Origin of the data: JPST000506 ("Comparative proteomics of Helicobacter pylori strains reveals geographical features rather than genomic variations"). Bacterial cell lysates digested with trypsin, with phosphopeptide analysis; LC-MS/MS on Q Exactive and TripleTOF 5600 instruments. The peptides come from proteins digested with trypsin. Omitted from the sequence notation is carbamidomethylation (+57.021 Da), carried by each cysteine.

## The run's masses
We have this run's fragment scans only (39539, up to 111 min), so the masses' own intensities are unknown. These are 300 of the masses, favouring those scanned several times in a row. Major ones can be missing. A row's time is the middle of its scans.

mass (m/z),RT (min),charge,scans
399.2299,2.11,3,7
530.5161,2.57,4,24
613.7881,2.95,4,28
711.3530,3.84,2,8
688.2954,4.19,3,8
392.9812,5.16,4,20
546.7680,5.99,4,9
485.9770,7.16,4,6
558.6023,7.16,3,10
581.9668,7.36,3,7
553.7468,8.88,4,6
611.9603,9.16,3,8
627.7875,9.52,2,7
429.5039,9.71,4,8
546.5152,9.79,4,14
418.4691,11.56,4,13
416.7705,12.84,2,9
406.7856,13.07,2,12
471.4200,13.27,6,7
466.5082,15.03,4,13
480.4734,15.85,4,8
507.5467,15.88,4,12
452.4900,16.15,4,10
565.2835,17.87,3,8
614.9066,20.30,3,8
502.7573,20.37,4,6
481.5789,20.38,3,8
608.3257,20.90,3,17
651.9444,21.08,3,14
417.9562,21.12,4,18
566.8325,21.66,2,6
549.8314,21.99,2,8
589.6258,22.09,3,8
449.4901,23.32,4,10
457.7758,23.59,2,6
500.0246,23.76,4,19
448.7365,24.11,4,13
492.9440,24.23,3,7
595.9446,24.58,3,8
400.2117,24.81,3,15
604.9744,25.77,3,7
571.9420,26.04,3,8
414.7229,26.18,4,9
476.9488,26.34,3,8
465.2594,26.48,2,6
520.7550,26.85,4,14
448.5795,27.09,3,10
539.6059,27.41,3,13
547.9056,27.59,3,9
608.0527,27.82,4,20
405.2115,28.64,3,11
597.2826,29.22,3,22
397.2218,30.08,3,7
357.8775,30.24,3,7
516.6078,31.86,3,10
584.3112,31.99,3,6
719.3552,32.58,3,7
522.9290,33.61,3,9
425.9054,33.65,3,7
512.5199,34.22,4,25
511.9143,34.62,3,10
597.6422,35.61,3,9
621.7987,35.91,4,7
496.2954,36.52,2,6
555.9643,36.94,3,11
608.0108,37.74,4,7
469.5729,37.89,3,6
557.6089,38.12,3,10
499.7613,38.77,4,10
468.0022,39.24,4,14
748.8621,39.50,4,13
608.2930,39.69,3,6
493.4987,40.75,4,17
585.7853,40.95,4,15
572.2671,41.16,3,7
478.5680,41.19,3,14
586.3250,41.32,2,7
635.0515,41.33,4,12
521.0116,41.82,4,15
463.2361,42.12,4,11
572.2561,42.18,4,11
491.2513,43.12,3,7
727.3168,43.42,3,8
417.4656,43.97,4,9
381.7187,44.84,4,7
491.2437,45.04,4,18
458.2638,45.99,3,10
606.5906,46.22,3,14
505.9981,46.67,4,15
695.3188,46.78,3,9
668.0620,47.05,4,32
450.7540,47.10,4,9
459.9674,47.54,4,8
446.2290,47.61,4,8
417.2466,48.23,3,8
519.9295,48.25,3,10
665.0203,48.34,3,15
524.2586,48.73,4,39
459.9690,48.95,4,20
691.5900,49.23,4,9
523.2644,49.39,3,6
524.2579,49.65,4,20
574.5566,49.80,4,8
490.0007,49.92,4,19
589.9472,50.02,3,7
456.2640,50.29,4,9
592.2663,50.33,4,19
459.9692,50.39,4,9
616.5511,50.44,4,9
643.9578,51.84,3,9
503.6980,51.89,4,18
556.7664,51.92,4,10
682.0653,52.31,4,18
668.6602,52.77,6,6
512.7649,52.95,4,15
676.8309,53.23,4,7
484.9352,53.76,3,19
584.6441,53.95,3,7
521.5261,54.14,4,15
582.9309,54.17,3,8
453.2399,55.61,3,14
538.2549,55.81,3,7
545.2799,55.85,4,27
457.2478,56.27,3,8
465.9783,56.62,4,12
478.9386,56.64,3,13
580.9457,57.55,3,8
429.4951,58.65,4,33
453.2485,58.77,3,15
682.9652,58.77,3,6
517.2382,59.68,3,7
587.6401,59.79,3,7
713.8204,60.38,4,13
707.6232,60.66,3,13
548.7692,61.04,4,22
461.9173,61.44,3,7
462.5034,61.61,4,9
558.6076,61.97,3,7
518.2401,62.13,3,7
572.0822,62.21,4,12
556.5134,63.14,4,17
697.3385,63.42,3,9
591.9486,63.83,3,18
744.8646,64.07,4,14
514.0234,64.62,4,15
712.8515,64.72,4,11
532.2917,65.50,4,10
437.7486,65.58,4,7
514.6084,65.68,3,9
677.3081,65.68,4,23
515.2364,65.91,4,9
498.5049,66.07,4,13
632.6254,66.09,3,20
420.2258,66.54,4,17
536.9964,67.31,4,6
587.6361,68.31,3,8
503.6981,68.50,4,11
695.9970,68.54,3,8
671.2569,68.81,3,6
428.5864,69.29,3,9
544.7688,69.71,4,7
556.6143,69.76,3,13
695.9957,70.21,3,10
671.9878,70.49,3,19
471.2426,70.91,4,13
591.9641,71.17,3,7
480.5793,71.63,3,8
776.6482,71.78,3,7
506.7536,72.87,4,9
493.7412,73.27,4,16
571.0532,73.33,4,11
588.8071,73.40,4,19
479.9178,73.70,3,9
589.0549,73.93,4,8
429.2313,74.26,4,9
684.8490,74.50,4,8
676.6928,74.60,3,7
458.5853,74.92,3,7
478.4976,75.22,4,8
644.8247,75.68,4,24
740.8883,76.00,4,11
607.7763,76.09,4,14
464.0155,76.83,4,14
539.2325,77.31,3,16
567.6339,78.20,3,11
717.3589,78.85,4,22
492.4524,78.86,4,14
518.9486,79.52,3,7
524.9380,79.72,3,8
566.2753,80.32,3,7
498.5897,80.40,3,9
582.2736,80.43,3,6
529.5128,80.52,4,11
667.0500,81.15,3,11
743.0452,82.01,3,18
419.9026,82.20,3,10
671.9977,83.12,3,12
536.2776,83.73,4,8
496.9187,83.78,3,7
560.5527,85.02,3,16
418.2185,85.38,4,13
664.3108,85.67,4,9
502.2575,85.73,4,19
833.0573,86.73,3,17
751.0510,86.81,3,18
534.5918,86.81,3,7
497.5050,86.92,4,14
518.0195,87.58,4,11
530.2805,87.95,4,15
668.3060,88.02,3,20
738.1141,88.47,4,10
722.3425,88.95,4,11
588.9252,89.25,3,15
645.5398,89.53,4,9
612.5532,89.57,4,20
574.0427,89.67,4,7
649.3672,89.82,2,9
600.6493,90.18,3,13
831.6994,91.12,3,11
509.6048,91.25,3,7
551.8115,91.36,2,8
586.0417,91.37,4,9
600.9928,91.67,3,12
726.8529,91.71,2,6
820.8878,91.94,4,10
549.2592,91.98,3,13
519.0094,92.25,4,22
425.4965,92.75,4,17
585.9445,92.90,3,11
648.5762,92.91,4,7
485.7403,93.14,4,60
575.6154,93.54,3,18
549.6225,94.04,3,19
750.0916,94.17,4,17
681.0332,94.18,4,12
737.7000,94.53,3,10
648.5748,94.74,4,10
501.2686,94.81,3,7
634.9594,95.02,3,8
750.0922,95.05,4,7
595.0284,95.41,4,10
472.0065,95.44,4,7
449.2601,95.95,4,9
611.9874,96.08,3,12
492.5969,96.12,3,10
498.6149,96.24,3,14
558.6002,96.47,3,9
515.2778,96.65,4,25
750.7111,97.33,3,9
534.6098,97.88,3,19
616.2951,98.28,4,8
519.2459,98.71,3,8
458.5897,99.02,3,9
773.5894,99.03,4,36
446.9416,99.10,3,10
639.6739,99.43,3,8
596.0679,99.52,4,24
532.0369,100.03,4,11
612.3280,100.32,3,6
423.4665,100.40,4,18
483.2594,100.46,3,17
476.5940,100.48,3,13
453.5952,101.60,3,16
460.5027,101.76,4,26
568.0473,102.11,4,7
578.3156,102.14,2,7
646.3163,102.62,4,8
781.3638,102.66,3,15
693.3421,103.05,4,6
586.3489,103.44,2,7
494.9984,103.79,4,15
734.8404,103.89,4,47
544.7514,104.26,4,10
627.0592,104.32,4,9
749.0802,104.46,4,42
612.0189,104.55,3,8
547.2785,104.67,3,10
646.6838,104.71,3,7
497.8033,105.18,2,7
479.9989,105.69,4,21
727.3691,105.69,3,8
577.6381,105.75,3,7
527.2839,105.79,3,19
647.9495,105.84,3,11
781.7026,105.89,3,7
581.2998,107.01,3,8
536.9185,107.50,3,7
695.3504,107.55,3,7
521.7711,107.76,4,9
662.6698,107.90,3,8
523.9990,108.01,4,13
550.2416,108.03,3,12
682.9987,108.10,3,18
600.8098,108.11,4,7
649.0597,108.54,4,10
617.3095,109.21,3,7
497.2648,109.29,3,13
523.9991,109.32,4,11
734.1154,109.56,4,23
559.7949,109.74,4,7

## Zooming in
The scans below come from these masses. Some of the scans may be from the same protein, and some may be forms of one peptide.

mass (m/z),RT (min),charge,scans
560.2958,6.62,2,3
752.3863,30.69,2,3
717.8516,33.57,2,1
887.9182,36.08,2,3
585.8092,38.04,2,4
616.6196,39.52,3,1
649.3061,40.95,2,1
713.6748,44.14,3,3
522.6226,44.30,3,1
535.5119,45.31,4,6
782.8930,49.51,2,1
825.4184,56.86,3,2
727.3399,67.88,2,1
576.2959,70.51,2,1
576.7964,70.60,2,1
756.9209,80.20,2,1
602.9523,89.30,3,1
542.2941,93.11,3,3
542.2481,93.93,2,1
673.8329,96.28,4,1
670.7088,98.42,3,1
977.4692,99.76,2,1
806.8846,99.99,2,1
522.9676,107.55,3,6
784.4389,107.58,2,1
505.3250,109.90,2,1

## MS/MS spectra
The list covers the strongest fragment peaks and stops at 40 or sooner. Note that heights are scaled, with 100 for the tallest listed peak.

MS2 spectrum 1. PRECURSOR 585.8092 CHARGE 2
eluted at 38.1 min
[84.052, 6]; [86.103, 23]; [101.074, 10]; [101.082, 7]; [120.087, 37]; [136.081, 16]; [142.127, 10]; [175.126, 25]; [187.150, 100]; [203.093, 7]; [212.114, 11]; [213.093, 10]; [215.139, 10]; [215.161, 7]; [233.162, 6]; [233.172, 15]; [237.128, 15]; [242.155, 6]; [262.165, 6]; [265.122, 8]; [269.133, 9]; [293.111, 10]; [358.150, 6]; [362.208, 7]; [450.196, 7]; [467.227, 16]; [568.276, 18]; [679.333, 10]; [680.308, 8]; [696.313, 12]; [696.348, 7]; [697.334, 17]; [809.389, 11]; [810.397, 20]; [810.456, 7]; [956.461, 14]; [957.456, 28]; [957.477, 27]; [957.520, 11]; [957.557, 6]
Suggested sequence: TIFLQTYER
Estimated probability: 99%
Peak identities: 187.150 a2, 175.126 y1, 568.276 y4, 467.227 y3, 956.461 y7, 809.389 y6, 101.074 immonium Q, 215.139 b2, 362.208 b3, 450.196 y3-NH3, 696.348 y5

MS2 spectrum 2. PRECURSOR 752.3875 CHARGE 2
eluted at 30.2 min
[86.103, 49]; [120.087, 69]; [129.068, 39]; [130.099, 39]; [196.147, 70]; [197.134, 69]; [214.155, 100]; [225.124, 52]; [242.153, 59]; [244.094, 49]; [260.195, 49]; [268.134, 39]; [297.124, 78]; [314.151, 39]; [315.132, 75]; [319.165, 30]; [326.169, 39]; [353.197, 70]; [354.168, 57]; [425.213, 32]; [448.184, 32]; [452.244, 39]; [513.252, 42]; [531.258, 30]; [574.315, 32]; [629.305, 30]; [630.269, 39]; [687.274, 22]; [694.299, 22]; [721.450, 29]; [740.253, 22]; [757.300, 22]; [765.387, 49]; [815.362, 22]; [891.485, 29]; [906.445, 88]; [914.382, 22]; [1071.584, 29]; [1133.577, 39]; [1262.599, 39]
Suggested sequence: QIEVQGQFNEALK
Estimated probability: 99%
Peak identities: 214.155 a2, 906.445 y8, 242.153 b2, 354.168 b3-NH3, 225.124 b2-NH3, 260.195 y2, 765.387 b7-H2O, 452.244 b4-H2O, 1133.577 y10, 1262.599 y11, 574.315 y5, 425.213 y7++

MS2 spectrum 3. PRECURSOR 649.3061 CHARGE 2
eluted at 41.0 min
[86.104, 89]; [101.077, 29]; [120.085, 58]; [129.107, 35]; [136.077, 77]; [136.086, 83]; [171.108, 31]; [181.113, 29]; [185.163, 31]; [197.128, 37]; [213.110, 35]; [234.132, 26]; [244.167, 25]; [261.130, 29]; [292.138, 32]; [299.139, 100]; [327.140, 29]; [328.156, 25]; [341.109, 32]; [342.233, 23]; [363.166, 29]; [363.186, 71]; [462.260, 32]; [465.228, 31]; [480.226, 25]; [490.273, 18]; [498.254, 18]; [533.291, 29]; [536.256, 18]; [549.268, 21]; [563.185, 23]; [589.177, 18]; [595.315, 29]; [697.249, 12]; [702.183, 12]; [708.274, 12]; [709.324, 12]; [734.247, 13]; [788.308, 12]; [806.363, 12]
Suggested sequence: YYFYQAVSEK
Estimated probability: 90%
Peak identities: 299.139 a2, 136.077 immonium Y, 363.186 y3, 462.260 y4, 363.166 int. YQA, 533.291 y5, 327.140 b2

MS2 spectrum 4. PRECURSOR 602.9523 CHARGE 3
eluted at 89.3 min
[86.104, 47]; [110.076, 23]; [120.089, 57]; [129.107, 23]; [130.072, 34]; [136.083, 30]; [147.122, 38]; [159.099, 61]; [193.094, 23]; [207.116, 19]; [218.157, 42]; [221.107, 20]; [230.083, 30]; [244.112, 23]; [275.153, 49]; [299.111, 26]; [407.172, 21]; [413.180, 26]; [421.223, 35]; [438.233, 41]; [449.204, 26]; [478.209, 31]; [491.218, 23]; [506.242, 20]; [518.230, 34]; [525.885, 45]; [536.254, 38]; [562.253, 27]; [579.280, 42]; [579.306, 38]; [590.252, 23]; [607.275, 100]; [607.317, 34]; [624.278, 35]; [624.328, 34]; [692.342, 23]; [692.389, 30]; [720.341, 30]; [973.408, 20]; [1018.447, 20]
Suggested sequence: RYESALNDSFWGYAK
Estimated probability: 99%
Peak identities: 607.275 b5, 218.157 y2, 579.280 a5, 438.233 y4, 536.254 b4, 421.223 a3, 624.328 y5, 518.230 b4-H2O, 478.209 y8-H2O++, 720.341 b6, 449.204 b3, 129.107 a1, 590.252 b5-NH3, 407.172 int. WGY, 1018.447 b9-H2O, 973.408 y8

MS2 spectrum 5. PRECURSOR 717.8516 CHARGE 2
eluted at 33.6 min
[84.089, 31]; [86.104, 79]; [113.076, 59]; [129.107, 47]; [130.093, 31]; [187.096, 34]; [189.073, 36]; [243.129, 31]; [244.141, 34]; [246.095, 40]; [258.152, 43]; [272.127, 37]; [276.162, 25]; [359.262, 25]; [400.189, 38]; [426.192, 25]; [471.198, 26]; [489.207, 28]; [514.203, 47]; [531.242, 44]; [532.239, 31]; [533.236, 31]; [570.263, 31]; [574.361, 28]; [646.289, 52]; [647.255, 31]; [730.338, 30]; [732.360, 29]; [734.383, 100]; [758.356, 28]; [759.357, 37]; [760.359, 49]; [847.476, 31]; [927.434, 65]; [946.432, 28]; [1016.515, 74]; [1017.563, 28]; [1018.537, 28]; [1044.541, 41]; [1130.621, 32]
Suggested sequence: GMGADGVICGSALVK
Estimated probability: 90%
Peak identities: 734.383 y7, 129.107 y1-H2O, 246.095 b3, 189.073 b2, 847.476 y8, 574.361 y6, 359.262 y3

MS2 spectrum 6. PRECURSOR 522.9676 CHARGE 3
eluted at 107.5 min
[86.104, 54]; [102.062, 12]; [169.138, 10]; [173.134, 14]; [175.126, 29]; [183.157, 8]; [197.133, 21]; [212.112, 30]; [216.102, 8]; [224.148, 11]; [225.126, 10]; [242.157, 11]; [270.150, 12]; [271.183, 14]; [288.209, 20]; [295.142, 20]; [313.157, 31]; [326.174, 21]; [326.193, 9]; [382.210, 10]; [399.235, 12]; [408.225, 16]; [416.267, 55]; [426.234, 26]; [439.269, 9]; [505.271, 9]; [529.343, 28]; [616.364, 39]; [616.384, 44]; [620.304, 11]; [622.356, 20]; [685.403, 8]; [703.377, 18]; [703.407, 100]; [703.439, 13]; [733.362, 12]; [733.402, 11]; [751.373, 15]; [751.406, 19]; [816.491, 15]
Suggested sequence: LPNTPVELSSIQLR
Estimated probability: 99%
Peak identities: 703.407 y6, 416.267 y3, 616.384 y5, 529.343 y4, 426.234 b4, 326.174 int. PVE, 622.356 b6, 288.209 y2, 751.406 b7, 408.225 b4-H2O, 816.491 y7, 271.183 y2-NH3, 399.235 y3-NH3, 733.402 b7-H2O, 505.271 b5-H2O, 216.102 int. NT, 685.403 y6-H2O

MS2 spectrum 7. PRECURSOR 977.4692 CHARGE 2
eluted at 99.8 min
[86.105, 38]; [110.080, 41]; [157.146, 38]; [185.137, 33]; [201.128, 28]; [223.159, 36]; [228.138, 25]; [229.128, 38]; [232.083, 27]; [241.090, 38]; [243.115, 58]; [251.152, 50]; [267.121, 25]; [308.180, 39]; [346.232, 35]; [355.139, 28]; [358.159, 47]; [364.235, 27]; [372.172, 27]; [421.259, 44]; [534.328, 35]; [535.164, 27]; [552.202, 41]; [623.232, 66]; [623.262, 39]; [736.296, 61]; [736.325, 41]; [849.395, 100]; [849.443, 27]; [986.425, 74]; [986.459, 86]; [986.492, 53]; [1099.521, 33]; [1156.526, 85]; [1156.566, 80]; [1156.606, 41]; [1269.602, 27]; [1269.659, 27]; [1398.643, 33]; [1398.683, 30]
Suggested sequence: AINQEELGLHLIACCGR
Estimated probability: 99%
Peak identities: 849.395 y7, 986.459 y8, 1156.566 y10, 623.232 y5, 421.259 int. LGLH, 552.202 y4, 736.325 y6, 1099.521 y9, 1398.683 y12, 364.235 int. LHL, 372.172 int. EEL, 1269.659 y11, 535.164 y4-NH3

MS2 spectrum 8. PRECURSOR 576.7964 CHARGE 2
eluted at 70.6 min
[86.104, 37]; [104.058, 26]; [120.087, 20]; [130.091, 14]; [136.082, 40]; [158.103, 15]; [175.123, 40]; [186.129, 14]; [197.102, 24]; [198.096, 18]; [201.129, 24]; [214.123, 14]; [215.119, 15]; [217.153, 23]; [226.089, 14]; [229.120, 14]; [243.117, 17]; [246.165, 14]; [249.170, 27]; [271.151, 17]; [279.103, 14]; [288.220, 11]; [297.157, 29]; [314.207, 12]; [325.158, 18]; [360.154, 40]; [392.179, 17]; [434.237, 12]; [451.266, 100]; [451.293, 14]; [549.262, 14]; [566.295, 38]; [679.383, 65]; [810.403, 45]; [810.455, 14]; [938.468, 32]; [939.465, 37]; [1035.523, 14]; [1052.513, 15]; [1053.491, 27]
Suggested sequence: VNGAMLDYLR as its M+1 isotope
Estimated probability: 98%
Peak identities: 451.266 y3, 679.383 y5, 810.403 y6, 175.123 y1, 360.154 int. MLD, 566.295 y4, 939.465 y8 13C, 938.468 y8, 325.158 b4-NH3, 392.179 int. LDY, 1052.513 y9, 1035.523 y9-NH3, 186.129 a2, 214.123 b2, 229.120 int. LD, 549.262 y4-NH3, 434.237 y3-NH3

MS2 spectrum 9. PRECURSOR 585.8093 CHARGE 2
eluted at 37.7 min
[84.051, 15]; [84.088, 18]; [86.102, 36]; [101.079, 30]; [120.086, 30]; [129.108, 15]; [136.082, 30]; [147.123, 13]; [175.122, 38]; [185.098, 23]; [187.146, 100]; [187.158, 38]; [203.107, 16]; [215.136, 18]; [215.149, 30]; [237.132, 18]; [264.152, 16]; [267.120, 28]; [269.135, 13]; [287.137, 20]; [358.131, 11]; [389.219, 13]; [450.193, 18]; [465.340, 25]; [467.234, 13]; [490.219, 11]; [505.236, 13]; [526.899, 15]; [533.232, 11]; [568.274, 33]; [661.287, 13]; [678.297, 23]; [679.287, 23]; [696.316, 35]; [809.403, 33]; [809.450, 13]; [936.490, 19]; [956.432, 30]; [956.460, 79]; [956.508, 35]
The same precursor as scan 1 and at about the same time. Recurring here: that scan's b2, y1, y3, y4, y6 and y7.
Suggested sequence: TIFLQTYER
Estimated probability: 99%
Peak identities: 187.146 a2, 956.460 y7, 175.122 y1, 696.316 y5, 568.274 y4, 809.403 y6, 679.287 y5-NH3, 678.297 y5-H2O, 287.137 y2-NH3, 215.136 b2, 450.193 y3-NH3, 467.234 y3, 389.219 int. FLQ

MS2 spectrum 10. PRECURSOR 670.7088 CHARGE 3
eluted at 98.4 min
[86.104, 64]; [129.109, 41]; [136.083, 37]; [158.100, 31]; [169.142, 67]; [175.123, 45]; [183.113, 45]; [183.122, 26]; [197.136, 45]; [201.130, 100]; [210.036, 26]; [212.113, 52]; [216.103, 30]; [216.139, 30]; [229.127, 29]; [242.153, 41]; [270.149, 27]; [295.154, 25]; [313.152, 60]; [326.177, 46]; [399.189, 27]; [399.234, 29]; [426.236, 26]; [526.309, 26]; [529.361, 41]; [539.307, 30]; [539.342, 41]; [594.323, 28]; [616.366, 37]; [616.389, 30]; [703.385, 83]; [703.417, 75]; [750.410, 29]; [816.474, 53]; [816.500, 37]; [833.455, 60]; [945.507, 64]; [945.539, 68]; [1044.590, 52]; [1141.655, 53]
Compared with scan 6, this peptide measures about 443.22 Da heavier. The peaks in common include that scan's y5, y6 and y7.
Suggested sequence: EVSKLPNTPVELSSIQLR
Estimated probability: 99%
Peak identities: 201.130 a2, 703.417 y6, 945.539 y8, 313.152 int. PNT, 1141.655 y10, 1044.590 y9, 326.177 int. PVE, 175.123 y1, 529.361 y4, 816.500 y7, 158.100 y1-NH3, 616.389 y5, 539.307 b5-H2O, 229.127 b2, 399.234 y3-NH3, 750.410 b7-H2O, 426.236 b4-H2O

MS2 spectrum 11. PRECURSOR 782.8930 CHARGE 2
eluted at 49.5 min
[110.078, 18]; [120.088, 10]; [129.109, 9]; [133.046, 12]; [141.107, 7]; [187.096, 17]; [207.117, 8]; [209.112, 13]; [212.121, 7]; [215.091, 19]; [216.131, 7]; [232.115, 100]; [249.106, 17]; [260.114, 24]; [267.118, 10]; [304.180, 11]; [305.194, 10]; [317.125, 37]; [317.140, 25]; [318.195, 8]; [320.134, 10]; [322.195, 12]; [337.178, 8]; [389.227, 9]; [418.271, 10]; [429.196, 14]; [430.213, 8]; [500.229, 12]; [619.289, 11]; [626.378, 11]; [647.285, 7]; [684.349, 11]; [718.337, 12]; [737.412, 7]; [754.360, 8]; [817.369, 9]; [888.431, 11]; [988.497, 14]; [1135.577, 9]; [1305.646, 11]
Suggested sequence: CVGLFAYQHAIASK
Estimated probability: 90%
Peak identities: 232.115 a2, 317.125 b3, 260.114 b2, 988.497 y9, 133.046 a1, 500.229 int. AYQH, 626.378 y6, 1305.646 y12, 418.271 y4, 1135.577 y10, 430.213 b4, 216.131 y2-H2O, 737.412 y7-NH3

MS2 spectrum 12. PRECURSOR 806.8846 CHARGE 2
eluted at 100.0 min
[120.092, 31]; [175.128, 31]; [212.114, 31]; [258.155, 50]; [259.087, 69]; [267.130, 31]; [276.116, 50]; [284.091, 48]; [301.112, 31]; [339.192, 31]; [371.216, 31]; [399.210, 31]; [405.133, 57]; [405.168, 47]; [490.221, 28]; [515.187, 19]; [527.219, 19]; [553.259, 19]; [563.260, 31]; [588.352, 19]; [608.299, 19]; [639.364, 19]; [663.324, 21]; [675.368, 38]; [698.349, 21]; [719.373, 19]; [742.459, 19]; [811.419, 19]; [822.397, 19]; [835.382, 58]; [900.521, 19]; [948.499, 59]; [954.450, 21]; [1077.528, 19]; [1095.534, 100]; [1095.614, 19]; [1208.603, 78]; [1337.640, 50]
Suggested sequence: M(+15.99)QEIFLCSISNVR
Estimated probability: 99%
Peak identities: 1095.534 y9, 1208.603 y10, 948.499 y8, 835.382 y7, 405.133 b3, 1337.640 y11, 675.368 y6, 588.352 y5, 1077.528 y9-H2O

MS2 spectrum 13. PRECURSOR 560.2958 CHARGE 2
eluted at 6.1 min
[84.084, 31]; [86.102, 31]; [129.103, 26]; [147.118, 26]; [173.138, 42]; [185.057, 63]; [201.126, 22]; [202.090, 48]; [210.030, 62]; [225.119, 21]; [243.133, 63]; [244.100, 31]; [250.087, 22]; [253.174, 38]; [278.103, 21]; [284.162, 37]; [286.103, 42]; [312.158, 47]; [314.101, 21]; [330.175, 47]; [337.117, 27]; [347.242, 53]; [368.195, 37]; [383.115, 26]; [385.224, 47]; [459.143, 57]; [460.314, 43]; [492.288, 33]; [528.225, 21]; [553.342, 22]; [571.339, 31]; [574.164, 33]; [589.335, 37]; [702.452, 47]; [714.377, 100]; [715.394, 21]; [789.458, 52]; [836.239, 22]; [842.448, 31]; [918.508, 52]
Suggested sequence: SNESLELSLK
Estimated probability: 99%
Peak identities: 185.057 b2-NH3, 347.242 y3, 789.458 y7, 918.508 y8, 202.090 b2, 312.158 int. ESL-H2O, 702.452 y6, 330.175 int. ESL, 460.314 y4, 589.335 y5, 571.339 y5-H2O, 84.084 immonium K-NH3, 129.103 y1-H2O, 147.118 y1, 314.101 b3-NH3

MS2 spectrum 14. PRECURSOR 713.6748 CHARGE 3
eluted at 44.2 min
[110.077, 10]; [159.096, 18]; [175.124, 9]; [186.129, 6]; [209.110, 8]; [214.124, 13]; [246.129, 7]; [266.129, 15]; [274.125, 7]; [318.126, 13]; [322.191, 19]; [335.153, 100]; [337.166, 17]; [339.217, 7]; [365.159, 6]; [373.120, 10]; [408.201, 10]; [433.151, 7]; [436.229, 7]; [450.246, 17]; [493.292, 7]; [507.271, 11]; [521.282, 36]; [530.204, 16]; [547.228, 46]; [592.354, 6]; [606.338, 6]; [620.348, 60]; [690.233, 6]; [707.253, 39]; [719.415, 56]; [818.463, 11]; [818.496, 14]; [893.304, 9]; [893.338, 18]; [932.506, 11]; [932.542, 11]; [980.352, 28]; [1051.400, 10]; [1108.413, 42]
Suggested sequence: IAHQAVVVNVGASWCPDCR
Estimated probability: 99%
Peak identities: 335.153 y2, 620.348 b6, 719.415 b7, 547.228 y4, 1108.413 y9, 707.253 y5, 521.282 b5, 980.352 y7, 322.191 b3, 893.338 y6, 450.246 b4, 337.166 int. AHQ, 530.204 y4-NH3, 266.129 int. HQ, 818.496 b8, 318.126 y2-NH3, 932.542 b9, 1051.400 y8, 408.201 int. AHQA, 373.120 int. CPD, 175.124 y1, 436.229 int. HQAV, 433.151 y3-NH3, 493.292 a5, 274.125 y4++, 690.233 y5-NH3, 592.354 a6

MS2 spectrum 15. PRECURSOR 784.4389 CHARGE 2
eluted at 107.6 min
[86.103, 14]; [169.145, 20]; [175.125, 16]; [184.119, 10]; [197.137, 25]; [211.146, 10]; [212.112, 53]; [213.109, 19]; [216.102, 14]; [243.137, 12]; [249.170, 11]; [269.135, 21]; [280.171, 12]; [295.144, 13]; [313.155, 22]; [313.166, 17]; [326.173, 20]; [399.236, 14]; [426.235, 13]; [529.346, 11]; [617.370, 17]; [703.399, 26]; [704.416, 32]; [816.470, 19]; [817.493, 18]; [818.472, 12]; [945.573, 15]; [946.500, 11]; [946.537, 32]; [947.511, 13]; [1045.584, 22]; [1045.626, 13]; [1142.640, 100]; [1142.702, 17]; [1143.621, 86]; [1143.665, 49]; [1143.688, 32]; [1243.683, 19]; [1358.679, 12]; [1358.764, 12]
Suggested sequence: LPNTPVELSSIQ(+0.98)LR
Estimated probability: 65%
Peak identities: 1142.640 y10, 704.416 y6, 946.537 y8, 313.155 int. PNT, 1045.584 y9, 326.173 int. PVE, 1243.683 y11, 817.493 y7, 617.370 y5, 175.125 y1, 399.236 y3-H2O, 295.144 int. PNT-H2O, 426.235 b4, 211.146 b2

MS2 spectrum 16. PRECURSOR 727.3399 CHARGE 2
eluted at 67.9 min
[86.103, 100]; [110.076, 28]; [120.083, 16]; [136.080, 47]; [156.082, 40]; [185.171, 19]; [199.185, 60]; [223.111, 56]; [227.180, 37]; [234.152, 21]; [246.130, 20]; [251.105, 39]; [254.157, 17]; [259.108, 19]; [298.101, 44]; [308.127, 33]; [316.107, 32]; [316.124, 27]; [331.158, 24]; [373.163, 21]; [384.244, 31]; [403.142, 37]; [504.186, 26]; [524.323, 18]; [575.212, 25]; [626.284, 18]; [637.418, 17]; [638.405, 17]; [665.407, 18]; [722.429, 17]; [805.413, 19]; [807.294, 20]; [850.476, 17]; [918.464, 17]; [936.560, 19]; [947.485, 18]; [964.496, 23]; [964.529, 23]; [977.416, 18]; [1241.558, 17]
Suggested sequence: LLSYGLTMATSCH
Estimated probability: 99%
Peak identities: 199.185 a2, 298.101 y2-H2O, 156.082 y1, 403.142 y3, 227.180 b2, 308.127 int. SYG, 316.107 y2, 504.186 y4, 575.212 y5, 807.294 y7, 977.416 y9

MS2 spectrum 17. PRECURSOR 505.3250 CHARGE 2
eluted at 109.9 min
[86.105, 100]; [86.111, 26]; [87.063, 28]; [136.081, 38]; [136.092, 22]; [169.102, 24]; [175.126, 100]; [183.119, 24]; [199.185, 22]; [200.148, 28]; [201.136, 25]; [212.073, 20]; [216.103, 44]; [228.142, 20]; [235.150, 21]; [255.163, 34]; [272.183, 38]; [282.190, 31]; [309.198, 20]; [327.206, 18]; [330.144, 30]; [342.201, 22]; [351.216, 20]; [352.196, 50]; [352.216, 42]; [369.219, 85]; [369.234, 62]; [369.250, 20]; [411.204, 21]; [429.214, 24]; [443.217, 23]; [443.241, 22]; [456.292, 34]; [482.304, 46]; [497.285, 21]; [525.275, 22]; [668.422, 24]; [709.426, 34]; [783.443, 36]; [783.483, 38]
Suggested sequence: ILDVIPALR
Estimated probability: 90%
Peak identities: 783.483 y7, 456.292 y4, 668.422 y6, 199.185 a2, 342.201 b3

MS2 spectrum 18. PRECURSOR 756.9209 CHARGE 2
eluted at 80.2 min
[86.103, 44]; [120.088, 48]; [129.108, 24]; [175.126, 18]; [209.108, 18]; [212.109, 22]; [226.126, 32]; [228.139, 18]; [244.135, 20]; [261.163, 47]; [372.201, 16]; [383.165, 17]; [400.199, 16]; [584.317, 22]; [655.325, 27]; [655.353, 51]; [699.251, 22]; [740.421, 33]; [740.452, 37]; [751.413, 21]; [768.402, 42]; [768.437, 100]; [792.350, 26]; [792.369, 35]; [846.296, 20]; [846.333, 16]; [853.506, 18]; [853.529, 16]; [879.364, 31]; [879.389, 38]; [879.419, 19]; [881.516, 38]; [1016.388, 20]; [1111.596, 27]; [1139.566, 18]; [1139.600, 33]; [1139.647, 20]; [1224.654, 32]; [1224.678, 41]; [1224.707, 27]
Suggested sequence: RNEIAALINSGINK
Estimated probability: 99%
Peak identities: 768.437 b7, 655.353 b6, 261.163 y2, 881.516 b8, 740.452 a7, 1139.600 b11, 1224.707 y12-H2O, 584.317 b5, 751.413 b7-NH3, 244.135 y2-NH3, 383.165 b3-NH3, 853.529 a8, 372.201 a3, 400.199 b3

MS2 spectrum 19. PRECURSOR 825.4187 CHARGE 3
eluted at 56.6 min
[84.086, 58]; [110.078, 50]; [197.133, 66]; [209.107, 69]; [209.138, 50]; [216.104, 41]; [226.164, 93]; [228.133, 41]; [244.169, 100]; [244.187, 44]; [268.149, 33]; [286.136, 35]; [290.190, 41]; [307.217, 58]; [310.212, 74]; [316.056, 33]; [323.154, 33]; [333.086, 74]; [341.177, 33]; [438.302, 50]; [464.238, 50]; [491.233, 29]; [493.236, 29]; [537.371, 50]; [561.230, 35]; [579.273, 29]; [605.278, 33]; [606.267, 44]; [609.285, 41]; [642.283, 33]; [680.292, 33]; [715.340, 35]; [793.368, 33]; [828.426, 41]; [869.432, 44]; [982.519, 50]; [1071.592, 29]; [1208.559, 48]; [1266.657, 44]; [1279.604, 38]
Suggested sequence: KPVIVCGDLNVAHNEIDLENPK
Estimated probability: 90%
Peak identities: 537.371 b5, 438.302 b4, 982.519 b9, 1208.559 y10, 1266.657 b12, 869.432 b8, 828.426 y7, 1279.604 y11, 286.136 int. GDL, 715.340 y6, 341.177 y3-NH3

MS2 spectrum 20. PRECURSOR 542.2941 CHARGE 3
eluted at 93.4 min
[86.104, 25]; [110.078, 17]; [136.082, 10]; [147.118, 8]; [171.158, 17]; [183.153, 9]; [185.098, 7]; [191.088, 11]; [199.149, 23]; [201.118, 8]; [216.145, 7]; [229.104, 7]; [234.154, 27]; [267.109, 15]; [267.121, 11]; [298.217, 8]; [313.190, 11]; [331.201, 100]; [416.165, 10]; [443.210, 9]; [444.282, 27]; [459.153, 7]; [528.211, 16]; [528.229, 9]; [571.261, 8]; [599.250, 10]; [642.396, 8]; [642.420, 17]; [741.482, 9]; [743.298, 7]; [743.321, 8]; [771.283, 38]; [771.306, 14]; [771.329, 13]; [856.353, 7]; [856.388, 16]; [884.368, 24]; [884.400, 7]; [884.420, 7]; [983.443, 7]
Suggested sequence: HEGFGADGLVVVLPSK
Estimated probability: 99%
Peak identities: 331.201 y3, 234.154 y2, 444.282 y4, 642.420 y6, 856.388 a9, 528.211 b5, 267.109 b2, 771.306 b8, 313.190 y3-H2O, 599.250 b6, 741.482 y7, 147.118 y1, 642.396 y13-H2O++, 743.321 a8, 571.261 a6, 298.217 int. VVV, 884.400 b9, 983.443 b10

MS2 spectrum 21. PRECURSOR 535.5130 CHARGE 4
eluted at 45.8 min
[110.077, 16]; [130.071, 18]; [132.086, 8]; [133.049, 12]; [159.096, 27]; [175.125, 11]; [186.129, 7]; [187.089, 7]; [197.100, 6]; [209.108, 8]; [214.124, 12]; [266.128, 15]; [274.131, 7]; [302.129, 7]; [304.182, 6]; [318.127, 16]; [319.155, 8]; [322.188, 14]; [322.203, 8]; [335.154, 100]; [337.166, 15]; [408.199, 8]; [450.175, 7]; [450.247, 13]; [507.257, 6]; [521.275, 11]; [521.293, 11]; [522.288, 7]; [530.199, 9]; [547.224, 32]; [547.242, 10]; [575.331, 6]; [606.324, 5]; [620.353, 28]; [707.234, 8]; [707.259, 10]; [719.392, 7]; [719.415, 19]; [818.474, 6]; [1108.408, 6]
The same neutral mass as scan 14, in a different charge state, but 2 min later. The peaks in common include that scan's b5, b6, b7, y1, y2, y4, y5 and y9.
Suggested sequence: IAHQAVVVNVGASWCPDCR
Estimated probability: 99%
Peak identities: 335.154 y2, 547.224 y4, 620.353 b6, 719.415 b7, 318.127 y2-NH3, 337.166 int. AHQ, 266.128 int. HQ, 322.188 b3, 450.247 b4, 521.275 b5, 175.125 y1, 707.259 y5, 530.199 y4-NH3, 408.199 int. AHQA, 450.175 y3, 818.474 b8, 304.182 b3-H2O, 1108.408 y9

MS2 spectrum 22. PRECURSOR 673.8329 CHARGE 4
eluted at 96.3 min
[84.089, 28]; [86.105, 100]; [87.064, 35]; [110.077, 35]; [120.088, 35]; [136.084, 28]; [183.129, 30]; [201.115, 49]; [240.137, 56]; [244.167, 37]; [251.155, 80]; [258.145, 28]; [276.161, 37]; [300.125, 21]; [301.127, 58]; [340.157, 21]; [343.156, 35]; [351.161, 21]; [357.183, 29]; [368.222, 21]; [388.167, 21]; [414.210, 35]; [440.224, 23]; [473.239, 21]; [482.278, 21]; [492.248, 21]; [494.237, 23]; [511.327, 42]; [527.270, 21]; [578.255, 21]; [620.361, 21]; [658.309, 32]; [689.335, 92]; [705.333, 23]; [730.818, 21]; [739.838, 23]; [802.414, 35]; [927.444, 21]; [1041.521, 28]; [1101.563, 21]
Suggested sequence: HLNEHGKEPSDAYLAEVLGENIEK
Estimated probability: 90%
Peak identities: 689.335 y6, 251.155 b2, 276.161 y2, 802.414 y7, 658.309 b12++, 357.183 int. LNE, 258.145 y2-H2O, 739.838 b13++, 494.237 b4, 1101.563 y10, 730.818 b13-H2O++, 927.444 b8-H2O, 473.239 b8++

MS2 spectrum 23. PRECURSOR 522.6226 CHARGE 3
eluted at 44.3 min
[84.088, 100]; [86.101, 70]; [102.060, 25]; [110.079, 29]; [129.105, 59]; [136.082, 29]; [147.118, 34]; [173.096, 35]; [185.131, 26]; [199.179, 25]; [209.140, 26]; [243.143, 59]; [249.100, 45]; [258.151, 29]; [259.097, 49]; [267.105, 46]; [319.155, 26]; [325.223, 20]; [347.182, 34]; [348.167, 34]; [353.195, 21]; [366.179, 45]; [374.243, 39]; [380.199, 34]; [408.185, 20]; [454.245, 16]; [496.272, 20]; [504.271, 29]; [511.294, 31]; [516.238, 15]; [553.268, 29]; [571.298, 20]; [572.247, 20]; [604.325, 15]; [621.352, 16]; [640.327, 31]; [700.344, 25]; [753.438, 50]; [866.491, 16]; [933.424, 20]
Suggested sequence: KIEAEELLEHVQK
Estimated probability: 99%
Peak identities: 129.105 y1-H2O, 753.438 y6, 366.179 int. EHV, 374.243 y3, 147.118 y1, 348.167 int. EHV-H2O, 511.294 y4, 640.327 y5, 258.151 y2-NH3, 700.344 b6, 571.298 b5, 866.491 y7

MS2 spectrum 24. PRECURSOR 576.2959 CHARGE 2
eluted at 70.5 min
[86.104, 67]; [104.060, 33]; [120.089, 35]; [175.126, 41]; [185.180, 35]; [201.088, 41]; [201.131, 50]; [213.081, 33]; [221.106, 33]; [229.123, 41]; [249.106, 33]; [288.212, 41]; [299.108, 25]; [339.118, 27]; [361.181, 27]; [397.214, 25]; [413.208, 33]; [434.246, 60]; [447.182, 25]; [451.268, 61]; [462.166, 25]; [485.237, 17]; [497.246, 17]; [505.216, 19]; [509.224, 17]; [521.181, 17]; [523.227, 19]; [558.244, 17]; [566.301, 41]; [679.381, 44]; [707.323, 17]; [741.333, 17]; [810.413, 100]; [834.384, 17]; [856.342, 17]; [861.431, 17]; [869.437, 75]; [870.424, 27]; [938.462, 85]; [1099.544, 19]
Suggested sequence: VNGAMLDYLR
Estimated probability: 99%
Peak identities: 810.413 y6, 938.462 y8, 451.268 y3, 434.246 y3-NH3, 679.381 y5, 288.212 y2, 566.301 y4, 397.214 y6-NH3++, 523.227 int. MLDY

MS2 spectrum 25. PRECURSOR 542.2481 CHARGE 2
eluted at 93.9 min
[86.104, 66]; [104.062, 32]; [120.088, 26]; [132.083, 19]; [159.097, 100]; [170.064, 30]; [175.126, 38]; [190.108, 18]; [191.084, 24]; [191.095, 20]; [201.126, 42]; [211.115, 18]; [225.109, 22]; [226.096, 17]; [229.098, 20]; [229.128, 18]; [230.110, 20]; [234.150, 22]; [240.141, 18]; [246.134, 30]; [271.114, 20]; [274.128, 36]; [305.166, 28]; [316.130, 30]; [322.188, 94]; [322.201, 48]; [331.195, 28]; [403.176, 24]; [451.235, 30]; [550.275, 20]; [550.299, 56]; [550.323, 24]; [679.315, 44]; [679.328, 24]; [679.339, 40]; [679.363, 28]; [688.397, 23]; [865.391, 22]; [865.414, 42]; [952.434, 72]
Suggested sequence: MSWEVEFR
Estimated probability: 99%
Peak identities: 322.188 y2, 952.434 y7, 550.299 y4, 865.414 y6, 679.339 y5, 175.126 y1, 451.235 y3, 305.166 y2-NH3, 191.084 a2

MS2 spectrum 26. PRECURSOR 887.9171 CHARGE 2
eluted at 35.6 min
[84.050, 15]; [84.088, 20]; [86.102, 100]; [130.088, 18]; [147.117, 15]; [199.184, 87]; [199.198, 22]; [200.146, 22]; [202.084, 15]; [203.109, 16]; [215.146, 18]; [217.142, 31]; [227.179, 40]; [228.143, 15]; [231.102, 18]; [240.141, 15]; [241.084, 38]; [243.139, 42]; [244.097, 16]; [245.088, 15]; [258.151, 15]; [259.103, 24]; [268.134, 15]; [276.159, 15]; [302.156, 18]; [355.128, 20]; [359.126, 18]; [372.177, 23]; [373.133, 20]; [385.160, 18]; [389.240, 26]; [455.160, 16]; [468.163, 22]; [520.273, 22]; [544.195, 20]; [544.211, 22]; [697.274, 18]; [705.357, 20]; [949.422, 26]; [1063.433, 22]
Suggested sequence: IIEENLNDENAMLEK
Estimated probability: 99%
Peak identities: 199.184 a2, 227.179 b2, 389.240 y3, 949.422 y8, 372.177 int. IEE, 520.273 y4, 1063.433 y9, 705.357 y6, 355.128 int. EEN-H2O, 373.133 int. EEN, 130.088 y1-NH3, 147.117 y1, 258.151 y2-H2O, 276.159 y2

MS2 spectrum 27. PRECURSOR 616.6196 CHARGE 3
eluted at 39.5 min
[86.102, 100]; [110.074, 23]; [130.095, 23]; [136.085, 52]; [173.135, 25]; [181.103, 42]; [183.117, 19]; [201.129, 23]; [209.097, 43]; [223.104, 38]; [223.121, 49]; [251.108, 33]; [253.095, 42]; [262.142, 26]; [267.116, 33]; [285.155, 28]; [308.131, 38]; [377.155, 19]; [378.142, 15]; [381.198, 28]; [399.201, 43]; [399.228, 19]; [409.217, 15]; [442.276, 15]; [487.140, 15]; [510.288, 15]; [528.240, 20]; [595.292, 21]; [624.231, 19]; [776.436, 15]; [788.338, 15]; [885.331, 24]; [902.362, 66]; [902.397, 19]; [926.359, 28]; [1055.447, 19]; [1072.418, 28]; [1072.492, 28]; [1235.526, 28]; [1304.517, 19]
Suggested sequence: EPLSVSYGINMEEHDK
Estimated probability: 90%
Peak identities: 902.362 y7, 209.097 b2-H2O, 399.201 y3, 308.131 int. SYG, 285.155 int. GIN, 381.198 y3-H2O, 1072.492 y9, 1235.526 y10, 262.142 y2, 885.331 y7-NH3, 110.074 immonium H, 595.292 b6-H2O, 528.240 y4, 1055.447 y9-NH3, 1304.517 y11-H2O, 409.217 b4-H2O, 788.338 y6

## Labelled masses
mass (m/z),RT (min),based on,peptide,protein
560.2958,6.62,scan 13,SNESLELSLK,dapF
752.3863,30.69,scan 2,QIEVQGQFNEALK,Band 7 domain-containing protein (A0A024C3S1)
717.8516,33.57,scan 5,GMGADGVICGSALVK,trpA
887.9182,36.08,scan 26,IIEENLNDENAMLEK,trpA
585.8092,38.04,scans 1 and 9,TIFLQTYER,dapF
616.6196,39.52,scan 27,EPLSVSYGINMEEHDK,a variant or close relative of Exodeoxyribonuclease III (A0ABD7CEL7)
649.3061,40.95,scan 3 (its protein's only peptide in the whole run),YYFYQAVSEK,General glycosylation pathway protein (A0A0L0PLP4) (rests on one peptide)
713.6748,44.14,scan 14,IAHQAVVVNVGASWCPDCR,DUF953 domain-containing protein (A0A2T6Q139)
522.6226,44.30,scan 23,KIEAEELLEHVQK,RNA polymerase sigma factor FliA (A0AAE7ANX7)
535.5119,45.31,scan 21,IAHQAVVVNVGASWCPDCR,DUF953 domain-containing protein (A0A2T6Q139)
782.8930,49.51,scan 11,CVGLFAYQHAIASK,dapF
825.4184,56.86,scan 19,KPVIVCGDLNVAHNEIDLENPK,Exodeoxyribonuclease III (A0ABD7CEL7)
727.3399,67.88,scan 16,LLSYGLTMATSCH,bioB
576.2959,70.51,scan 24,VNGAMLDYLR,RNA polymerase sigma factor FliA (A0AAE7ANX7)
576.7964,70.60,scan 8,VNGAMLDYLR as its M+1 isotope,RNA polymerase sigma factor FliA (A0AAE7ANX7)
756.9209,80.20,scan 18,RNEIAALINSGINK,Band 7 domain-containing protein (A0A024C3S1)
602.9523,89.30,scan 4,RYESALNDSFWGYAK,RNA polymerase sigma factor FliA (A0AAE7ANX7)
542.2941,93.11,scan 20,HEGFGADGLVVVLPSK,dapF
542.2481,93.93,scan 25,MSWEVEFR,Exodeoxyribonuclease III (A0ABD7CEL7)
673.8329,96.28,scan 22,HLNEHGKEPSDAYLAEVLGENIEK,RNA polymerase sigma factor FliA (A0AAE7ANX7)
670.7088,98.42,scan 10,EVSKLPNTPVELSSIQLR,Band 7 domain-containing protein (A0A024C3S1)
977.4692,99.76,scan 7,AINQEELGLHLIACCGR,bioB
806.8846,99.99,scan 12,M(+15.99)QEIFLCSISNVR,bioB
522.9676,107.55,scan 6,LPNTPVELSSIQLR,Band 7 domain-containing protein (A0A024C3S1)
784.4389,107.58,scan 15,LPNTPVELSSIQ(+0.98)LR (uncertain),"Band 7 domain-containing protein (A0A024C3S1), if the peptide is right"
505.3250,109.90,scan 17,ILDVIPALR,dapF

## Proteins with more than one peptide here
- Scans 1, 9, 11, 13, 17 and 20: 5 peptides of Diaminopimelate epimerase (dapF, O25290). These scans cover residues 35-50, 75-88, 118-126, 192-200 and 236-245 of its 273 residues.
- Scans 2, 6, 10 and 18: 4 peptides of Band 7 domain-containing protein (BIZ48_00650, A0A024C3S1). These scans cover residues 195-226 and 314-326 of its 362 residues. Scan 15 may belong here too.
- Scans 4, 8, 22, 23 and 24: 4 peptides of RNA polymerase sigma factor FliA (HK440_02960, A0AAE7ANX7). These scans cover residues 86-100, 103-112, 135-158 and 189-201 of its 258 residues.
- Scans 5 and 26: 2 peptides of Tryptophan synthase alpha chain (trpA, A0AAE7P4X9). These scans cover residues 223-252 of its 262 residues.
- Scans 7, 12 and 16: 3 peptides of Biotin synthase (bioB, O25956). These scans cover residues 1-13, 83-99 and 270-282 of its 282 residues.
- Scans 19, 25 and 27: 3 peptides of Exodeoxyribonuclease III (HGK51_07370, A0ABD7CEL7) or of its close relatives.